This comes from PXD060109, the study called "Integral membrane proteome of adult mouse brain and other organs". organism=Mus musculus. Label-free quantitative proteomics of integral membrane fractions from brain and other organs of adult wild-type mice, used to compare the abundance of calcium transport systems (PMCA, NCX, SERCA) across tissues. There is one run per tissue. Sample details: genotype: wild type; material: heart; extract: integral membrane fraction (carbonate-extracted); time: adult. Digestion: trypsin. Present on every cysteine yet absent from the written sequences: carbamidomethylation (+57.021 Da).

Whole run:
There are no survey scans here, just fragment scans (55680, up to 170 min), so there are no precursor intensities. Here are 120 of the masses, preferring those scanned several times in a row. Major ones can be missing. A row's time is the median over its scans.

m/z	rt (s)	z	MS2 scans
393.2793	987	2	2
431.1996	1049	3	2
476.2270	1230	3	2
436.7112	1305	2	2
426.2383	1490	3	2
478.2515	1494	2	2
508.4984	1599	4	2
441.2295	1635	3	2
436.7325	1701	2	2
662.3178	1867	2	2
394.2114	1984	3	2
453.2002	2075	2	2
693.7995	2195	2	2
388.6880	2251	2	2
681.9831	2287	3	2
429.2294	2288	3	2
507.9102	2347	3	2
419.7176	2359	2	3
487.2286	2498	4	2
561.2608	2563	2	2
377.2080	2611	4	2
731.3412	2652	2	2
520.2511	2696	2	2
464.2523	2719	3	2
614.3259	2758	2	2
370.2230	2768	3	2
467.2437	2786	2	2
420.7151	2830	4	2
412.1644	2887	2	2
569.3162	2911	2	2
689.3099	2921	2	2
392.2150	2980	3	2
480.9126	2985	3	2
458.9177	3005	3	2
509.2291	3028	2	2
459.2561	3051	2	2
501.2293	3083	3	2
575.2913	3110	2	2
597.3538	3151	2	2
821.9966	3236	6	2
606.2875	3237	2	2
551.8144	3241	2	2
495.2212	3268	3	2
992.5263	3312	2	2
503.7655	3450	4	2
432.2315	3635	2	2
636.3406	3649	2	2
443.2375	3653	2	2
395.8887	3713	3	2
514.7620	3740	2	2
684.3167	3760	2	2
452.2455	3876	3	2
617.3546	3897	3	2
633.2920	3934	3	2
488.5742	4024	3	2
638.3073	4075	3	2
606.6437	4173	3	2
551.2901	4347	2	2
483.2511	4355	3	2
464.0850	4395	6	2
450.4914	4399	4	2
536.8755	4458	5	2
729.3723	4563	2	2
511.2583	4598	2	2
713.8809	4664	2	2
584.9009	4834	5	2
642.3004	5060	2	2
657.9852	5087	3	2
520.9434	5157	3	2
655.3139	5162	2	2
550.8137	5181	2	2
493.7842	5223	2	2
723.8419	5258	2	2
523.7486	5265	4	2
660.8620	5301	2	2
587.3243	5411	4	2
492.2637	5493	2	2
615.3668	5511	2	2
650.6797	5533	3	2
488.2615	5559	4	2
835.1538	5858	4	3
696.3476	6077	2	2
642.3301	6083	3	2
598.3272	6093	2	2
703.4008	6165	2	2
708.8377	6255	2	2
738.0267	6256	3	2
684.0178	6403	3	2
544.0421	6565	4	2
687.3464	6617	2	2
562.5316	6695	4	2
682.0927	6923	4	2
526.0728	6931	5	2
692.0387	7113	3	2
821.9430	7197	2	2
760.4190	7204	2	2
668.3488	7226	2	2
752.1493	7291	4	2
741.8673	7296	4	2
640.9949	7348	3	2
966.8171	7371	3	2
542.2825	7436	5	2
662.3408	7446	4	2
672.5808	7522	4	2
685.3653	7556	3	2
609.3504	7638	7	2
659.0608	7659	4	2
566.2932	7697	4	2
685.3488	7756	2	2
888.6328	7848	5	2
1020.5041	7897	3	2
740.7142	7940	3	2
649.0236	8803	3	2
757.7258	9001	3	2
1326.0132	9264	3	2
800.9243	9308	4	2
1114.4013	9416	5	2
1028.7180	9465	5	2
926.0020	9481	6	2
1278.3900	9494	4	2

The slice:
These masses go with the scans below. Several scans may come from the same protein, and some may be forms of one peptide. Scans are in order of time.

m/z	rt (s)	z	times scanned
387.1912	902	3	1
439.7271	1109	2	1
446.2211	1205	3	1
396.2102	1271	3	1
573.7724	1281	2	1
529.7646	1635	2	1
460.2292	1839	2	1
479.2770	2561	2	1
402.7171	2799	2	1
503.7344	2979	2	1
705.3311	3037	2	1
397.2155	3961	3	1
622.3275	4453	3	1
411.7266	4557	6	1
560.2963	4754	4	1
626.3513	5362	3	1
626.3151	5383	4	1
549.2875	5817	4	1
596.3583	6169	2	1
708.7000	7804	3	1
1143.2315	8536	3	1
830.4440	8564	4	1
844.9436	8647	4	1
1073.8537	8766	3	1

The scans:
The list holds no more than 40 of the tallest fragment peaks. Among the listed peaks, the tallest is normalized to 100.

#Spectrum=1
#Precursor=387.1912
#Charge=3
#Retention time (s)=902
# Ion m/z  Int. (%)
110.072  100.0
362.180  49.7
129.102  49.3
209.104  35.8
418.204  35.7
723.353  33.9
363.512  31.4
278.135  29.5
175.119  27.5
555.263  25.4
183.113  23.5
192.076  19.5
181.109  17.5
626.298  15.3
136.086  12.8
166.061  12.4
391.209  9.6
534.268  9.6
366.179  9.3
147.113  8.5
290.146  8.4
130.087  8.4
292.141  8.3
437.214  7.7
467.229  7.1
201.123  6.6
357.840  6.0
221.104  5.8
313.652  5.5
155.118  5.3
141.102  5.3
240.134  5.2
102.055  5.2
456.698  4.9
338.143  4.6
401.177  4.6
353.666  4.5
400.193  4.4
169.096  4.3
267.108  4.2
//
Interpretation: AHT[Formyl]VPAHQDR [0.85] / something else [0.15]
Labelled peaks: 110.07 -> immonium H, 362.18 -> y6++, 209.10 -> b2, 418.20 -> y3, 723.35 -> y6, 363.51 -> y9+++, 278.14 -> y4++, 175.12 -> y1, 555.26 -> y4, 181.11 -> a2, 626.30 -> y5, 534.27 -> b5, 366.18 -> HT[Formyl]V internal, 290.15 -> y2, 437.21 -> b4, 467.23 -> y8-H2O++, 313.65 -> y5++, 141.10 -> PA-CO internal, 338.14 -> b3, 401.18 -> y3-NH3, 353.67 -> y6-NH3++, 400.19 -> y3-H2O, 169.10 -> PA internal, 267.11 -> HT[Formyl] internal

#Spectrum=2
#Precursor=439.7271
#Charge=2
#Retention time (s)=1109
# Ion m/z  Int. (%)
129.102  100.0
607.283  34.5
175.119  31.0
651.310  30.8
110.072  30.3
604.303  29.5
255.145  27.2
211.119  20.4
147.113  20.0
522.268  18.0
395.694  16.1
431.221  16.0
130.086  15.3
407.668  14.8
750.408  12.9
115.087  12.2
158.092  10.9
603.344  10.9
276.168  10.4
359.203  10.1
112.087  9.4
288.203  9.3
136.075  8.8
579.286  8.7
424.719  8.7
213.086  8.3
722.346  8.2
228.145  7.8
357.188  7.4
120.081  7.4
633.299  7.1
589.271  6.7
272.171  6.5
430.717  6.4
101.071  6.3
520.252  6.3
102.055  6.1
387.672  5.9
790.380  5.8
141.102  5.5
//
Interpretation: AREYSPR [0.99]
Labelled peaks: 607.28 -> b5, 175.12 -> y1, 651.31 -> y5, 255.15 -> y2-NH3, 211.12 -> b2-NH3, 522.27 -> y4, 395.69 -> y6-NH3++, 158.09 -> y1-NH3, 359.20 -> y3, 112.09 -> immonium R-NH3, 136.08 -> immonium Y, 579.29 -> a5, 228.15 -> b2, 357.19 -> b3, 633.30 -> y5-H2O, 589.27 -> b5-H2O, 272.17 -> y2, 430.72 -> prec-H2O++, 520.25 -> b4, 102.06 -> immonium E, 790.38 -> y6-NH3

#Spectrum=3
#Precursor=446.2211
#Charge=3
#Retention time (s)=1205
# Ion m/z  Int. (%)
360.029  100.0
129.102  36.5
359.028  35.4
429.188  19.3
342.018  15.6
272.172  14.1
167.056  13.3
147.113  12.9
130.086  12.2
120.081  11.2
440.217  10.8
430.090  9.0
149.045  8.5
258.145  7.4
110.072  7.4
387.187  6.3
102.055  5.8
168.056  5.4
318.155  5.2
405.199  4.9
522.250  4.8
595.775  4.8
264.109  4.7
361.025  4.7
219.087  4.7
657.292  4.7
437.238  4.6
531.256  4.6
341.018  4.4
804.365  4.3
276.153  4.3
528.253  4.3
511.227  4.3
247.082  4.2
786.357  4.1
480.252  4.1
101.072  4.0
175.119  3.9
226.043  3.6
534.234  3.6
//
Interpretation: EDRQQFKEEK [0.99]
Labelled peaks: 129.10 -> y1-H2O, 147.11 -> y1, 130.09 -> y1-NH3, 120.08 -> immonium F, 440.22 -> prec-H2O+++, 258.15 -> y2-H2O, 387.19 -> y3-H2O, 102.06 -> a1, 405.20 -> y3, 522.25 -> b8-H2O++, 595.78 -> b9++, 657.29 -> b5, 531.26 -> b8++, 804.37 -> b6, 276.15 -> y2, 528.25 -> DRQQ internal, 511.23 -> b4-H2O, 786.36 -> b6-H2O, 101.07 -> immonium Q

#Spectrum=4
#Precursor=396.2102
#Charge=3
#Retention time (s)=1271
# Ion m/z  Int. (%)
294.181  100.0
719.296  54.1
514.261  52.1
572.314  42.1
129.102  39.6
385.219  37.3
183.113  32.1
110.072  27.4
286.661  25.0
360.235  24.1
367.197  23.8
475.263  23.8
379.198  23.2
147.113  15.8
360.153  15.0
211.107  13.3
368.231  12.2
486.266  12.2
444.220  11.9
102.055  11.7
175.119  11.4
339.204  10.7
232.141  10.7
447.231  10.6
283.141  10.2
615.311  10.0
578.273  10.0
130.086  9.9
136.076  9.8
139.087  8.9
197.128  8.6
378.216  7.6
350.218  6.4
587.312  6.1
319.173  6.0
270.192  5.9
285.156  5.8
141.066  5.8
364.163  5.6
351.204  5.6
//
Interpretation: RLDETPDGRK [0.99]
Labelled peaks: 514.26 -> b4, 572.31 -> y5, 129.10 -> y1-H2O, 385.22 -> b3, 286.66 -> y5++, 360.24 -> y3, 475.26 -> y4, 147.11 -> y1, 486.27 -> a4, 102.06 -> immonium E, 615.31 -> b5, 130.09 -> y1-NH3, 587.31 -> a5, 270.19 -> b2

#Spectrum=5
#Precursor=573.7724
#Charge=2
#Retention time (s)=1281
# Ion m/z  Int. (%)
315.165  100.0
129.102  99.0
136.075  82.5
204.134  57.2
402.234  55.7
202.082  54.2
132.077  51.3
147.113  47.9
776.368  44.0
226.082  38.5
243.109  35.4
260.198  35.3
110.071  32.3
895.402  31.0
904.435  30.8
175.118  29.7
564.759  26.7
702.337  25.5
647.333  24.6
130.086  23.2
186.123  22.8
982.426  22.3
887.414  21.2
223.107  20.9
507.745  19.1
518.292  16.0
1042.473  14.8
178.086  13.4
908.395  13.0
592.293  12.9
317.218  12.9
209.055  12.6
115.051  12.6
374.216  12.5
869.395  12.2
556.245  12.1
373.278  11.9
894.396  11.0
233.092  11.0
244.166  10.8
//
Interpretation: NQQEESNIGK [0.99]
Labelled peaks: 315.17 -> y6-H2O++, 129.10 -> y1-H2O, 204.13 -> y2, 202.08 -> SN internal, 147.11 -> y1, 776.37 -> y7, 226.08 -> b2-NH3, 243.11 -> b2, 904.44 -> y8, 647.33 -> y6, 130.09 -> y1-NH3, 186.12 -> y2-H2O, 982.43 -> b9-H2O, 887.41 -> y8-NH3, 507.75 -> y9-H2O++, 518.29 -> y5, 317.22 -> y3

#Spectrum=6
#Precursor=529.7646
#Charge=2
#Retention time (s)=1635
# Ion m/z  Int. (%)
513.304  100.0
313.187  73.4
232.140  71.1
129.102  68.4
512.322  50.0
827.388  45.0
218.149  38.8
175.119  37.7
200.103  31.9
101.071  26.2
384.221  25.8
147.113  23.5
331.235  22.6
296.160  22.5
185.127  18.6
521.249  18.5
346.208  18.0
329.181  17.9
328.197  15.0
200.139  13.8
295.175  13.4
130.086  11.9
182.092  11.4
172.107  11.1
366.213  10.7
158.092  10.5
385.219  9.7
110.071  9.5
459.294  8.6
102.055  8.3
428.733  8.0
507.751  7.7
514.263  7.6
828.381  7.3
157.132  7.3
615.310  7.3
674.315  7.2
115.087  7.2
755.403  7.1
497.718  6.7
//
Against scan 4, this peptide measures about 128.09 Da lighter. Recurring here: that scan's b3, b4 and b5. Moved by the same mass: scan 4's y3 to 232.14 (y2 here).
Interpretation: RLDETPDGR [0.99]
Labelled peaks: 232.14 -> y2, 827.39 -> b7, 175.12 -> y1, 521.25 -> prec-NH3++, 158.09 -> y1-NH3, 385.22 -> b3, 102.06 -> immonium E, 514.26 -> b4, 615.31 -> b5, 674.32 -> y6

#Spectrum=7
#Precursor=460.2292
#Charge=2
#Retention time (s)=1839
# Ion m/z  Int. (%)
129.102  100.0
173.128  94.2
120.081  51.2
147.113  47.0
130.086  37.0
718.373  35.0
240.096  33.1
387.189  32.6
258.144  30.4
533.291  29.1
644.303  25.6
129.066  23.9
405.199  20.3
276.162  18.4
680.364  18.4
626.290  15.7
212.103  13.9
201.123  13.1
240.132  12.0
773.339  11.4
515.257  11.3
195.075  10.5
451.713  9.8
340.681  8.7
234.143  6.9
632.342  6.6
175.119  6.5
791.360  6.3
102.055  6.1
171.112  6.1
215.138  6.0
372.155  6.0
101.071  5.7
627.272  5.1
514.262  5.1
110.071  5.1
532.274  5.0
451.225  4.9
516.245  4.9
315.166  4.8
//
Against scan 3, the neutral mass is about 417.20 Da lighter. The peaks in common include that scan's y1 and y3. Moved by the same mass: scan 3's b5 to 240.10 (b2 here).
Interpretation: [Gln->pyro-Glu]-QQFKEEK [0.99]
Labelled peaks: 129.10 -> y1-H2O, 120.08 -> immonium F, 147.11 -> y1, 130.09 -> y1-NH3, 240.10 -> b2, 387.19 -> y3-H2O, 258.14 -> y2-H2O, 533.29 -> y4, 644.30 -> b5, 405.20 -> y3, 680.36 -> y5, 626.29 -> b5-H2O, 212.10 -> a2, 773.34 -> b6, 515.26 -> b4, 451.71 -> prec-NH3++, 340.68 -> y5++, 102.06 -> immonium E, 101.07 -> immonium Q, 627.27 -> b5-NH3, 451.23 -> prec-H2O++

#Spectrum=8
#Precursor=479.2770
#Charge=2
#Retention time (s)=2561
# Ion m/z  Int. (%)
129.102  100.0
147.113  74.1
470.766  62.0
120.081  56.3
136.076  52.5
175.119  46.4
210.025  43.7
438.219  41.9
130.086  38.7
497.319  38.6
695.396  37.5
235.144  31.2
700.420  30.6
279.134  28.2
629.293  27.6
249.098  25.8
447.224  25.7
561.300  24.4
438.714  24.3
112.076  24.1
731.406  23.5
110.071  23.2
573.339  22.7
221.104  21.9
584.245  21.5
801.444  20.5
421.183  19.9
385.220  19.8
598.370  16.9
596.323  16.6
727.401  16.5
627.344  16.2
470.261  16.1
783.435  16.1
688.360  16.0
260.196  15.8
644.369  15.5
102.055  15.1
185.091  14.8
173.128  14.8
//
Interpretation: not identified

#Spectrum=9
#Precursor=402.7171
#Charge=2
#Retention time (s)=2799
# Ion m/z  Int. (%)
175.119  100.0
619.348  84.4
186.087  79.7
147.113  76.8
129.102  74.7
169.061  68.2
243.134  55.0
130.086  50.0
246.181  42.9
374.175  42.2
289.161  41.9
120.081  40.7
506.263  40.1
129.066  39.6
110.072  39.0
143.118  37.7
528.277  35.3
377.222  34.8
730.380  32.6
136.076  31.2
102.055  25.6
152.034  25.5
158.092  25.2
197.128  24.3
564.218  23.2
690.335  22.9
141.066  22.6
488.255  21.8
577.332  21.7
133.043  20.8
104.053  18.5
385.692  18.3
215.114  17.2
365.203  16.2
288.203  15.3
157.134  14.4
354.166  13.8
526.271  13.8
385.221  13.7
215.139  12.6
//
Interpretation: GQLEMVK [0.99]
Labelled peaks: 619.35 -> y5, 186.09 -> b2, 147.11 -> y1, 129.10 -> y1-H2O, 169.06 -> b2-NH3, 243.13 -> LE internal, 130.09 -> y1-NH3, 246.18 -> y2, 374.18 -> LEM internal, 506.26 -> y4, 377.22 -> y3, 730.38 -> y6-NH3, 102.06 -> immonium E, 158.09 -> a2, 488.26 -> y4-H2O, 104.05 -> immonium M, 365.20 -> y6-H2O++, 215.14 -> LE-CO internal

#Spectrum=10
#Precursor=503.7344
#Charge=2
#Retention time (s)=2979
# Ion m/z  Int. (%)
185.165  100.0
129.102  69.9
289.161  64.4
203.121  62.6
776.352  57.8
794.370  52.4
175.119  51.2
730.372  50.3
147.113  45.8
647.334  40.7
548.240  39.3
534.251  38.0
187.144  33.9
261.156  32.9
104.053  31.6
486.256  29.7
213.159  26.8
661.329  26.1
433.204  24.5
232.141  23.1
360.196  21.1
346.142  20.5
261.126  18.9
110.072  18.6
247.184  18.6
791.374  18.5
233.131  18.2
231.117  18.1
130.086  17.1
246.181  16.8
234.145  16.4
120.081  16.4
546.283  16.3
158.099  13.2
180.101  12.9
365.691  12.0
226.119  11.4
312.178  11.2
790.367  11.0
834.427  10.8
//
Interpretation: MVDLGSGDGR [0.99]
Labelled peaks: 203.12 -> a2, 776.35 -> y8, 175.12 -> y1, 548.24 -> y6, 104.05 -> immonium M, 661.33 -> y7, 232.14 -> y2, 346.14 -> b3, 231.12 -> b2

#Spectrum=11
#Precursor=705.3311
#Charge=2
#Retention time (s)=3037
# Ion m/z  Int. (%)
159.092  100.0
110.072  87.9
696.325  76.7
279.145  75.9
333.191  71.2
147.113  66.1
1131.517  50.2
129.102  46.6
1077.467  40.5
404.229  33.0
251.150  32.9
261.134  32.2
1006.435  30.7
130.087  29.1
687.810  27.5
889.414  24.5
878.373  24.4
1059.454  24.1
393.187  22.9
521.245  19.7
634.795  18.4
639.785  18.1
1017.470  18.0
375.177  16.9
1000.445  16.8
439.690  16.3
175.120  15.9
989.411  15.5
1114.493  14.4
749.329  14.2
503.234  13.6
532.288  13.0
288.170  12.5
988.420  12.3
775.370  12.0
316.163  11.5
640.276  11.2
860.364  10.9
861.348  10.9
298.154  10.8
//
Interpretation: [Formyl]-IHNQNNEQAWK [0.90]
Labelled peaks: 159.09 -> immonium W, 110.07 -> immonium H, 696.33 -> prec-H2O++, 279.15 -> b2, 333.19 -> y2, 147.11 -> y1, 1131.52 -> y9, 129.10 -> y1-H2O, 1077.47 -> b9, 404.23 -> y3, 251.15 -> a2, 261.13 -> b2-H2O, 1006.44 -> b8, 130.09 -> y1-NH3, 889.41 -> y7, 878.37 -> b7, 1059.45 -> b9-H2O, 393.19 -> b3, 521.25 -> b4, 634.80 -> y10++, 1017.47 -> y8, 1000.45 -> y8-NH3, 439.69 -> b7++, 989.41 -> b8-NH3, 1114.49 -> y9-NH3, 749.33 -> b6, 503.23 -> b4-H2O, 532.29 -> y4, 988.42 -> b8-H2O, 775.37 -> y6, 316.16 -> y2-NH3, 860.36 -> b7-H2O, 861.35 -> b7-NH3

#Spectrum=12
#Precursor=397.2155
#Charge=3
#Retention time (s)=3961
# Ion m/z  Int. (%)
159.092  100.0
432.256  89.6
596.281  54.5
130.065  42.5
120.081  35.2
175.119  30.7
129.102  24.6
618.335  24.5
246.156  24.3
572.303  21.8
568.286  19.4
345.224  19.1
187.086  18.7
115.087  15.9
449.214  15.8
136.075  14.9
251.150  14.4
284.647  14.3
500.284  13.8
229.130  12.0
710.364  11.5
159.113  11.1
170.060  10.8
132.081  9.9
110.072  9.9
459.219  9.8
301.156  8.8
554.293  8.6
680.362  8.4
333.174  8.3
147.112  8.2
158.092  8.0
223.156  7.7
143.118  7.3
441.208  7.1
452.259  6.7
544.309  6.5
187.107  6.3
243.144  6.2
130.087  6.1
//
Interpretation: KNESLWSVAR [0.99]
Labelled peaks: 159.09 -> immonium W, 432.26 -> y4, 175.12 -> y1, 618.34 -> y5, 246.16 -> y2, 572.30 -> b5, 345.22 -> y3, 229.13 -> y2-NH3, 159.11 -> SV-CO internal, 459.22 -> b4, 301.16 -> y5-NH3++, 554.29 -> b5-H2O, 158.09 -> y1-NH3, 441.21 -> b4-H2O, 544.31 -> a5, 187.11 -> SV internal, 243.14 -> b2

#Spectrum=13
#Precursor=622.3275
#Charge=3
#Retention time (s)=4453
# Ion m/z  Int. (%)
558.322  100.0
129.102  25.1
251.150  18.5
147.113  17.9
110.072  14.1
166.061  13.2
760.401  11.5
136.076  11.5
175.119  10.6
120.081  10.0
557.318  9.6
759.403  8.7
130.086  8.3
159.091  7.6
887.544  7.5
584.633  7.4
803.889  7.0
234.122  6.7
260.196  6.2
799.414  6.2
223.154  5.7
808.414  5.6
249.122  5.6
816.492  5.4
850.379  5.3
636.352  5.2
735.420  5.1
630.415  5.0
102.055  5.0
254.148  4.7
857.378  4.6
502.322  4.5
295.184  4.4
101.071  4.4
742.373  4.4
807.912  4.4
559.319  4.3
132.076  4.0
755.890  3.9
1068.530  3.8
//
Interpretation: IHNQNNEQAWKEILK [0.99]
Labelled peaks: 129.10 -> y1-H2O, 251.15 -> b2, 147.11 -> y1, 110.07 -> immonium H, 130.09 -> y1-NH3, 159.09 -> immonium W, 584.63 -> y14+++, 260.20 -> y2, 223.15 -> a2, 808.41 -> y13++ iso1, 816.49 -> y6, 850.38 -> b7, 630.42 -> y5, 102.06 -> immonium E, 502.32 -> y4, 101.07 -> immonium Q, 742.37 -> y12-NH3++, 807.91 -> y13++

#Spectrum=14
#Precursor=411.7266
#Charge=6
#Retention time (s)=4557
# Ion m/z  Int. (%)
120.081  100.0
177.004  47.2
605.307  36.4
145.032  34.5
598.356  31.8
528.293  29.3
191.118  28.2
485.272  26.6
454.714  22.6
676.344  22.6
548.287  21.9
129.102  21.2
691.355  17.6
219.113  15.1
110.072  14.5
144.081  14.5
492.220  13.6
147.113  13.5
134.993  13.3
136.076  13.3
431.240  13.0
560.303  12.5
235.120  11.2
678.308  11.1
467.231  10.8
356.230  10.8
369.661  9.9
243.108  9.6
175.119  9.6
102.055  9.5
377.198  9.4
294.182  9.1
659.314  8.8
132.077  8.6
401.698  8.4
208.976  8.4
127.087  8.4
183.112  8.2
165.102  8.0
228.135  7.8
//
Interpretation: RAEDEHLGILGPPIHANVGDKVK [0.60] / something else [0.40]
Labelled peaks: 454.71 -> b8++, 129.10 -> y1-H2O, 110.07 -> immonium H, 147.11 -> y1, 369.66 -> b6++, 102.06 -> immonium E
Probable co-eluting peptide: KQVEILNQYPHFK [z=4] - 294.18 -> y2, 356.23 -> b3, 431.24 -> y3, 485.27 -> b4, 528.29 -> y4, 598.36 -> b5, 691.36 -> y5

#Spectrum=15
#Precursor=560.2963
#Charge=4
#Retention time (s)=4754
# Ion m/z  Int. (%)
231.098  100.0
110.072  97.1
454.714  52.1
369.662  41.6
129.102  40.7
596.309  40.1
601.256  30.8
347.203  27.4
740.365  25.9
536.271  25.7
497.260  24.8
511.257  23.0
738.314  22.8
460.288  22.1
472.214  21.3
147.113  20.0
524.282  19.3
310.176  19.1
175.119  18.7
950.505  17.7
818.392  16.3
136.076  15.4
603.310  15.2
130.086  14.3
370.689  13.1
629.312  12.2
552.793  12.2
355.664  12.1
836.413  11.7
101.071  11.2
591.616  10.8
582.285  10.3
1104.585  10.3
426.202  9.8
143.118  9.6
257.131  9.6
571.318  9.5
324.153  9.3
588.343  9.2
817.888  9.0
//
Interpretation: RAEDEHLGILGPPIHANVGDK [0.99]
Labelled peaks: 110.07 -> immonium H, 454.71 -> b8++, 369.66 -> b6++, 129.10 -> y1-H2O, 596.31 -> b11++, 601.26 -> b5, 740.37 -> y7, 511.26 -> b9++, 738.31 -> b6, 472.21 -> b4, 147.11 -> y1, 524.28 -> y10++, 950.51 -> y9, 603.31 -> y6, 130.09 -> y1-NH3, 370.69 -> y7++, 552.79 -> y11++, 1104.59 -> y11, 426.20 -> b7++

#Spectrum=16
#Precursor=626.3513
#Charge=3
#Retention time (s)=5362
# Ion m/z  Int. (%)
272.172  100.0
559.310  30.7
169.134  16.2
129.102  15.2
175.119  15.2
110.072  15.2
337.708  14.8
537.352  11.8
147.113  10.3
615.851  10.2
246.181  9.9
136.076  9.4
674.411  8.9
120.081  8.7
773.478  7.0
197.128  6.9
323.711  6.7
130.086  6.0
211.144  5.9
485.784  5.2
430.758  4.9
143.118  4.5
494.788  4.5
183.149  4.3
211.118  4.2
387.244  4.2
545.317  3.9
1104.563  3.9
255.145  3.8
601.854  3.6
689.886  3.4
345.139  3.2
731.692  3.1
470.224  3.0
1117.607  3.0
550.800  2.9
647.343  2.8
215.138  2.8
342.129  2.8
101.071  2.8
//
Interpretation: ARPVLHVSQEIFIDPR [0.99]
Labelled peaks: 272.17 -> y2, 559.31 -> b10++, 169.13 -> PV-CO internal, 175.12 -> y1, 110.07 -> immonium H, 337.71 -> b6++, 537.35 -> b5, 615.85 -> b11++, 674.41 -> b6, 120.08 -> immonium F, 773.48 -> b7, 197.13 -> PV internal, 485.78 -> b9-H2O++, 430.76 -> b8++, 494.79 -> b9++, 211.12 -> b2-NH3, 387.24 -> b7++, 1104.56 -> y9, 255.15 -> y2-NH3, 345.14 -> SQE internal, 1117.61 -> b10, 550.80 -> b10-NH3++, 101.07 -> immonium Q

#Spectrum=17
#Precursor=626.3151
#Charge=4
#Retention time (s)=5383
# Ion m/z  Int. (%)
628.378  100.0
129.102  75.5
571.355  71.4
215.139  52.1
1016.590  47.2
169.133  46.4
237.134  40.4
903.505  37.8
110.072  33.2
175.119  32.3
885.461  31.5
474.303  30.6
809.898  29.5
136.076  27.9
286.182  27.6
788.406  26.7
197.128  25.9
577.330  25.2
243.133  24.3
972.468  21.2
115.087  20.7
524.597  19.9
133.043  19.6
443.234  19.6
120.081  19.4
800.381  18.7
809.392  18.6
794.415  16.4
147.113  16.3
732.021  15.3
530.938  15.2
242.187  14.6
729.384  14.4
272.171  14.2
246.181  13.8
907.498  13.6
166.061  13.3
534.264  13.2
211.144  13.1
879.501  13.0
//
Interpretation: EILKWEALHAHECPCGPSLVR [0.90]
Labelled peaks: 628.38 -> y6, 571.36 -> y5, 215.14 -> a2, 110.07 -> immonium H, 175.12 -> y1, 885.46 -> y8, 474.30 -> y4, 809.90 -> b13++ iso1, 286.18 -> y5++, 788.41 -> y7, 243.13 -> b2, 133.04 -> immonium C(cam), 443.23 -> y8++, 809.39 -> b13++, 242.19 -> LK internal, 729.38 -> b12++

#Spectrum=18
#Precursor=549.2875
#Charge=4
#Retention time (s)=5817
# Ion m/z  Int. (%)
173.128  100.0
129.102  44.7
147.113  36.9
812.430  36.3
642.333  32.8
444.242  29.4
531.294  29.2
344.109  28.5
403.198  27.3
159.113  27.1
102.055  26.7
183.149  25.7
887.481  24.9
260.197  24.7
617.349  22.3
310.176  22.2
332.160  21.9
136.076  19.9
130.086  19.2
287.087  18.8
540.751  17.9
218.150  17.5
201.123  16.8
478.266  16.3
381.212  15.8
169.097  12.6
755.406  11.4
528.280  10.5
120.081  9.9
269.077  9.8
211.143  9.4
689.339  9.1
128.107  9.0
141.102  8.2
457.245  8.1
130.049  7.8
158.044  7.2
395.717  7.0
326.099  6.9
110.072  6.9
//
Interpretation: unidentified

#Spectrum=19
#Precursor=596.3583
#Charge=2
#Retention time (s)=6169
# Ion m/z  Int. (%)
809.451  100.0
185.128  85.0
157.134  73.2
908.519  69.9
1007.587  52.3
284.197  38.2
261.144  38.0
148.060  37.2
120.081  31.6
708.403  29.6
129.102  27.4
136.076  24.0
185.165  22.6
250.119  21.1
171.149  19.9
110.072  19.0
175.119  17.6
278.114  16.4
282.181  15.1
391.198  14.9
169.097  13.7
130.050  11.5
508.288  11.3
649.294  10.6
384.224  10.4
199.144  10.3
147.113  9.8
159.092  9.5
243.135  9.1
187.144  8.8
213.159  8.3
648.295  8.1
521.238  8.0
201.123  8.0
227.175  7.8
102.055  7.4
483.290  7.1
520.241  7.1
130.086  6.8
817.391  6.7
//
Interpretation: AIVVTLSYGLR [0.99]
Labelled peaks: 809.45 -> y7, 185.13 -> b2, 157.13 -> a2, 908.52 -> y8, 1007.59 -> y9, 284.20 -> b3, 708.40 -> y6, 136.08 -> immonium Y, 185.17 -> IV-CO internal, 171.15 -> VV-CO internal, 175.12 -> y1, 508.29 -> y4, 199.14 -> VV internal, 213.16 -> IV internal, 201.12 -> VT internal

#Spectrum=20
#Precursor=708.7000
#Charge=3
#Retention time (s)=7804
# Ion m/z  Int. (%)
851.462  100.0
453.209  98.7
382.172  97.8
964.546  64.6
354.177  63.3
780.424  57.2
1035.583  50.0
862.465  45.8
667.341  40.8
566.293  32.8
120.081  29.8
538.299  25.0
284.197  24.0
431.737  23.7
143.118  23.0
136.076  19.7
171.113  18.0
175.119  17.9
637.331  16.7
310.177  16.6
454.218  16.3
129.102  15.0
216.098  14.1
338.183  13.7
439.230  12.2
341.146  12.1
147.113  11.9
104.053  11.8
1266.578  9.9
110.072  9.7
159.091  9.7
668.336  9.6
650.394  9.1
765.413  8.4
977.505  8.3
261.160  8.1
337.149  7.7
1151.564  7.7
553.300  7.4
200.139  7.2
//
Interpretation: GLLFVTNIDSSDPDQLVYK [0.99]
Labelled peaks: 862.47 -> y7, 120.08 -> immonium F, 284.20 -> b3, 431.74 -> y7++, 143.12 -> a2, 136.08 -> immonium Y, 171.11 -> b2, 310.18 -> y2, 129.10 -> y1-H2O, 341.15 -> PDQ internal, 147.11 -> y1, 1266.58 -> y11, 650.39 -> y5, 765.41 -> y6, 1151.56 -> y10, 553.30 -> PDQLV internal

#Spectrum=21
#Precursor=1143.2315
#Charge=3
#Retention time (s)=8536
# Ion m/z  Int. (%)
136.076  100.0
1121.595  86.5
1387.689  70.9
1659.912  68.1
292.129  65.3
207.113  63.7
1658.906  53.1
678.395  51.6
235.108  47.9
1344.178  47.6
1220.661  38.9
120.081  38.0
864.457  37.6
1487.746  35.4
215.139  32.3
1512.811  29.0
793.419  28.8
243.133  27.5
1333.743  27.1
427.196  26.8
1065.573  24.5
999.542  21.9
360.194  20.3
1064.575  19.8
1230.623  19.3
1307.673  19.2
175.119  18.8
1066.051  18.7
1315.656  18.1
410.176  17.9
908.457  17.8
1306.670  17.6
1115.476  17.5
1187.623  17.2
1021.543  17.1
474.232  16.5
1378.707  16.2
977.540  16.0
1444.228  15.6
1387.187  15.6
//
Interpretation: SFGYSLSGGLDVDGNHYPDLLVGSLADTAALFR [0.90]
Labelled peaks: 136.08 -> immonium Y, 1121.60 -> y11, 1659.91 -> y16 iso1, 292.13 -> b3, 207.11 -> a2, 1658.91 -> y16, 678.40 -> y6, 235.11 -> b2, 1220.66 -> y12, 120.08 -> immonium F, 864.46 -> y8, 793.42 -> y7, 1333.74 -> y13, 1065.57 -> y10 iso1, 1064.58 -> y10, 175.12 -> y1, 977.54 -> y9, 1387.19 -> y27++

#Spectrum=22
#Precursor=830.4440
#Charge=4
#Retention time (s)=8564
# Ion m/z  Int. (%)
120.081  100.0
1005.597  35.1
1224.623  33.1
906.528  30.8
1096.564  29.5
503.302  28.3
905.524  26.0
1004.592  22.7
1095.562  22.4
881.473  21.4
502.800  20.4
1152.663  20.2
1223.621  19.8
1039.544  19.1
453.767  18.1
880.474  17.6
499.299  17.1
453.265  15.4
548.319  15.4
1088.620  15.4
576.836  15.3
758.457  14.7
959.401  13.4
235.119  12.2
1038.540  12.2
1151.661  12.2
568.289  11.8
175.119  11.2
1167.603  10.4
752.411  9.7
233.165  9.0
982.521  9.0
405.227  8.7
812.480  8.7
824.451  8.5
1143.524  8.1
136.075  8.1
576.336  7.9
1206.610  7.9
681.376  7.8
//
Interpretation: DCHNVSVFLAPSVLQLLEDKLQAELPVGAR [0.60] / something else [0.40]
Labelled peaks: 120.08 -> immonium F, 499.30 -> y5, 1088.62 -> y20++, 959.40 -> b8, 175.12 -> y1, 1143.52 -> b10

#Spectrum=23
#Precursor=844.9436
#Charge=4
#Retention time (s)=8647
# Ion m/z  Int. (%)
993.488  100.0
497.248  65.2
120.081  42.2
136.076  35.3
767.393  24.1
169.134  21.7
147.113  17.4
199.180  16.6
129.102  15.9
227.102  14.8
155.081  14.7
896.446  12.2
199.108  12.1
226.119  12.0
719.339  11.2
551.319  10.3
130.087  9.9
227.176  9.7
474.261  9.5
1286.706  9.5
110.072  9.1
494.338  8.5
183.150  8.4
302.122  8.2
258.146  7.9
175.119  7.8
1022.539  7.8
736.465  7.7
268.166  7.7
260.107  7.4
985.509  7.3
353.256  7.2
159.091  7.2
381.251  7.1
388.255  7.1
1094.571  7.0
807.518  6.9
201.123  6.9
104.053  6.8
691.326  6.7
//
Interpretation: LLGPLLEAYSSAAIFVHNFSGPVPESEYLQK [0.90]
Labelled peaks: 993.49 -> y8, 497.25 -> y8++, 120.08 -> immonium F, 136.08 -> immonium Y, 767.39 -> y6, 147.11 -> y1, 199.18 -> a2, 129.10 -> y1-H2O, 227.10 -> PE internal, 155.08 -> GP internal, 896.45 -> y7, 199.11 -> PE-CO internal, 551.32 -> y4, 130.09 -> y1-NH3, 227.18 -> b2, 1286.71 -> b13, 110.07 -> immonium H, 494.34 -> b5, 258.15 -> y2-NH3, 1022.54 -> b19++, 736.47 -> b7, 268.17 -> LGP internal, 353.26 -> a4, 381.25 -> b4, 388.26 -> y3, 1094.57 -> b21++

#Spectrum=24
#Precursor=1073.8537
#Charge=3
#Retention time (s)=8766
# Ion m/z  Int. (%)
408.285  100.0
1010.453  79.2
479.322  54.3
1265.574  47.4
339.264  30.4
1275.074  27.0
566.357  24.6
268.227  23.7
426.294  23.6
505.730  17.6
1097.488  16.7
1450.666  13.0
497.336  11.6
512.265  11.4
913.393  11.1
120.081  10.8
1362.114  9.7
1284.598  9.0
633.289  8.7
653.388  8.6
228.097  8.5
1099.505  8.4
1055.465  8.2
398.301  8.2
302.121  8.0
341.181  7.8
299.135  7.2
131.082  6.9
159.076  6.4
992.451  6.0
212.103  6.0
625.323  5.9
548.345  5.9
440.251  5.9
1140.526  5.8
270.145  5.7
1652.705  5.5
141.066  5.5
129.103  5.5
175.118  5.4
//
Interpretation: [Myristoyl]-GASASSPATAVNASNASDGQPASPPSGCPMHK [0.40] / something else [0.60]
Labelled peaks: 408.29 -> b3-H2O, 1010.45 -> y9, 479.32 -> b4-H2O, 1265.57 -> y12, 339.26 -> b2, 1275.07 -> y26++, 566.36 -> b5-H2O, 268.23 -> b1, 426.29 -> b3, 505.73 -> y9++, 1097.49 -> y10, 1450.67 -> y14, 497.34 -> b4, 512.27 -> y4, 913.39 -> y8, 1362.11 -> y28++, 633.29 -> y12++, 653.39 -> b6-H2O, 1055.47 -> y21++, 398.30 -> a3, 341.18 -> PATA internal, 131.08 -> AS-CO internal, 159.08 -> AS internal, 992.45 -> y9-H2O, 440.25 -> PATAV internal, 1140.53 -> y23++, 270.15 -> PAT internal, 1652.71 -> y16, 141.07 -> AS-H2O internal, 129.10 -> y1-H2O

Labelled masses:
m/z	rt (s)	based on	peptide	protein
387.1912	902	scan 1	AHT[Formyl]VPAHQDR	Hccs
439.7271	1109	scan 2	AREYSPR	Hccs
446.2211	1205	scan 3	EDRQQFKEEK	Itga7
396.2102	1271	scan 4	RLDETPDGRK	Gpam
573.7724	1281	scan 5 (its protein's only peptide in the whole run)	NQQEESNIGK	Npr3 (rests on one peptide)
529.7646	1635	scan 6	RLDETPDGR	Gpam
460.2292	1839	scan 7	[Gln->pyro-Glu]-QQFKEEK	Itga7
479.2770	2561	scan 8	no label	-
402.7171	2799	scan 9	GQLEMVK	Gpam
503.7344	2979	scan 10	MVDLGSGDGR	Antkmt
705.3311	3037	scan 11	[Formyl]-IHNQNNEQAWK	Hccs
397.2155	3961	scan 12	KNESLWSVAR	Gpam
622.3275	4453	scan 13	IHNQNNEQAWKEILK	Hccs
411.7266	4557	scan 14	RAEDEHLGILGPPIHANVGDKVK (uncertain)	Cp, if the peptide is right
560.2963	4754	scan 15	RAEDEHLGILGPPIHANVGDK	Cp
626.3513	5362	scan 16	ARPVLHVSQEIFIDPR	Itga7
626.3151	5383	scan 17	EILKWEALHAHECPCGPSLVR	Hccs
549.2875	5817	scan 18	no label	-
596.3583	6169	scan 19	AIVVTLSYGLR	Itga7
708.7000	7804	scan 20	GLLFVTNIDSSDPDQLVYK	Itga7
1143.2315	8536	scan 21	SFGYSLSGGLDVDGNHYPDLLVGSLADTAALFR	Itga7
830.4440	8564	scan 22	DCHNVSVFLAPSVLQLLEDKLQAELPVGAR (uncertain)	Antkmt, if the peptide is right
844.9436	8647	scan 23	LLGPLLEAYSSAAIFVHNFSGPVPESEYLQK	Gpam
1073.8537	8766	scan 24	[Myristoyl]-GASASSPATAVNASNASDGQPASPPSGCPMHK (only a guess)	Hccs, if the peptide is right

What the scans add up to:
- Scans 1, 2, 11, 13 and 17: 5 peptides of Holocytochrome c-type synthase (Hccs, P53702). These scans cover residues 54-63, 157-188 and 193-199 of its 272 residues. Scan 24 may belong here too.
- Scans 3, 7, 16, 19, 20 and 21: 6 peptides of Integrin alpha-7 (Itga7, Q61738). These scans cover residues 268-286, 482-530, 632-642 and 1128-1137 of its 1179 residues.
- Scans 4, 6, 9, 12 and 23: 5 peptides of Glycerol-3-phosphate acyltransferase 1, mitochondrial (Gpam, Q61586). These scans cover residues 209-215, 279-288, 374-383 and 723-753 of its 827 residues.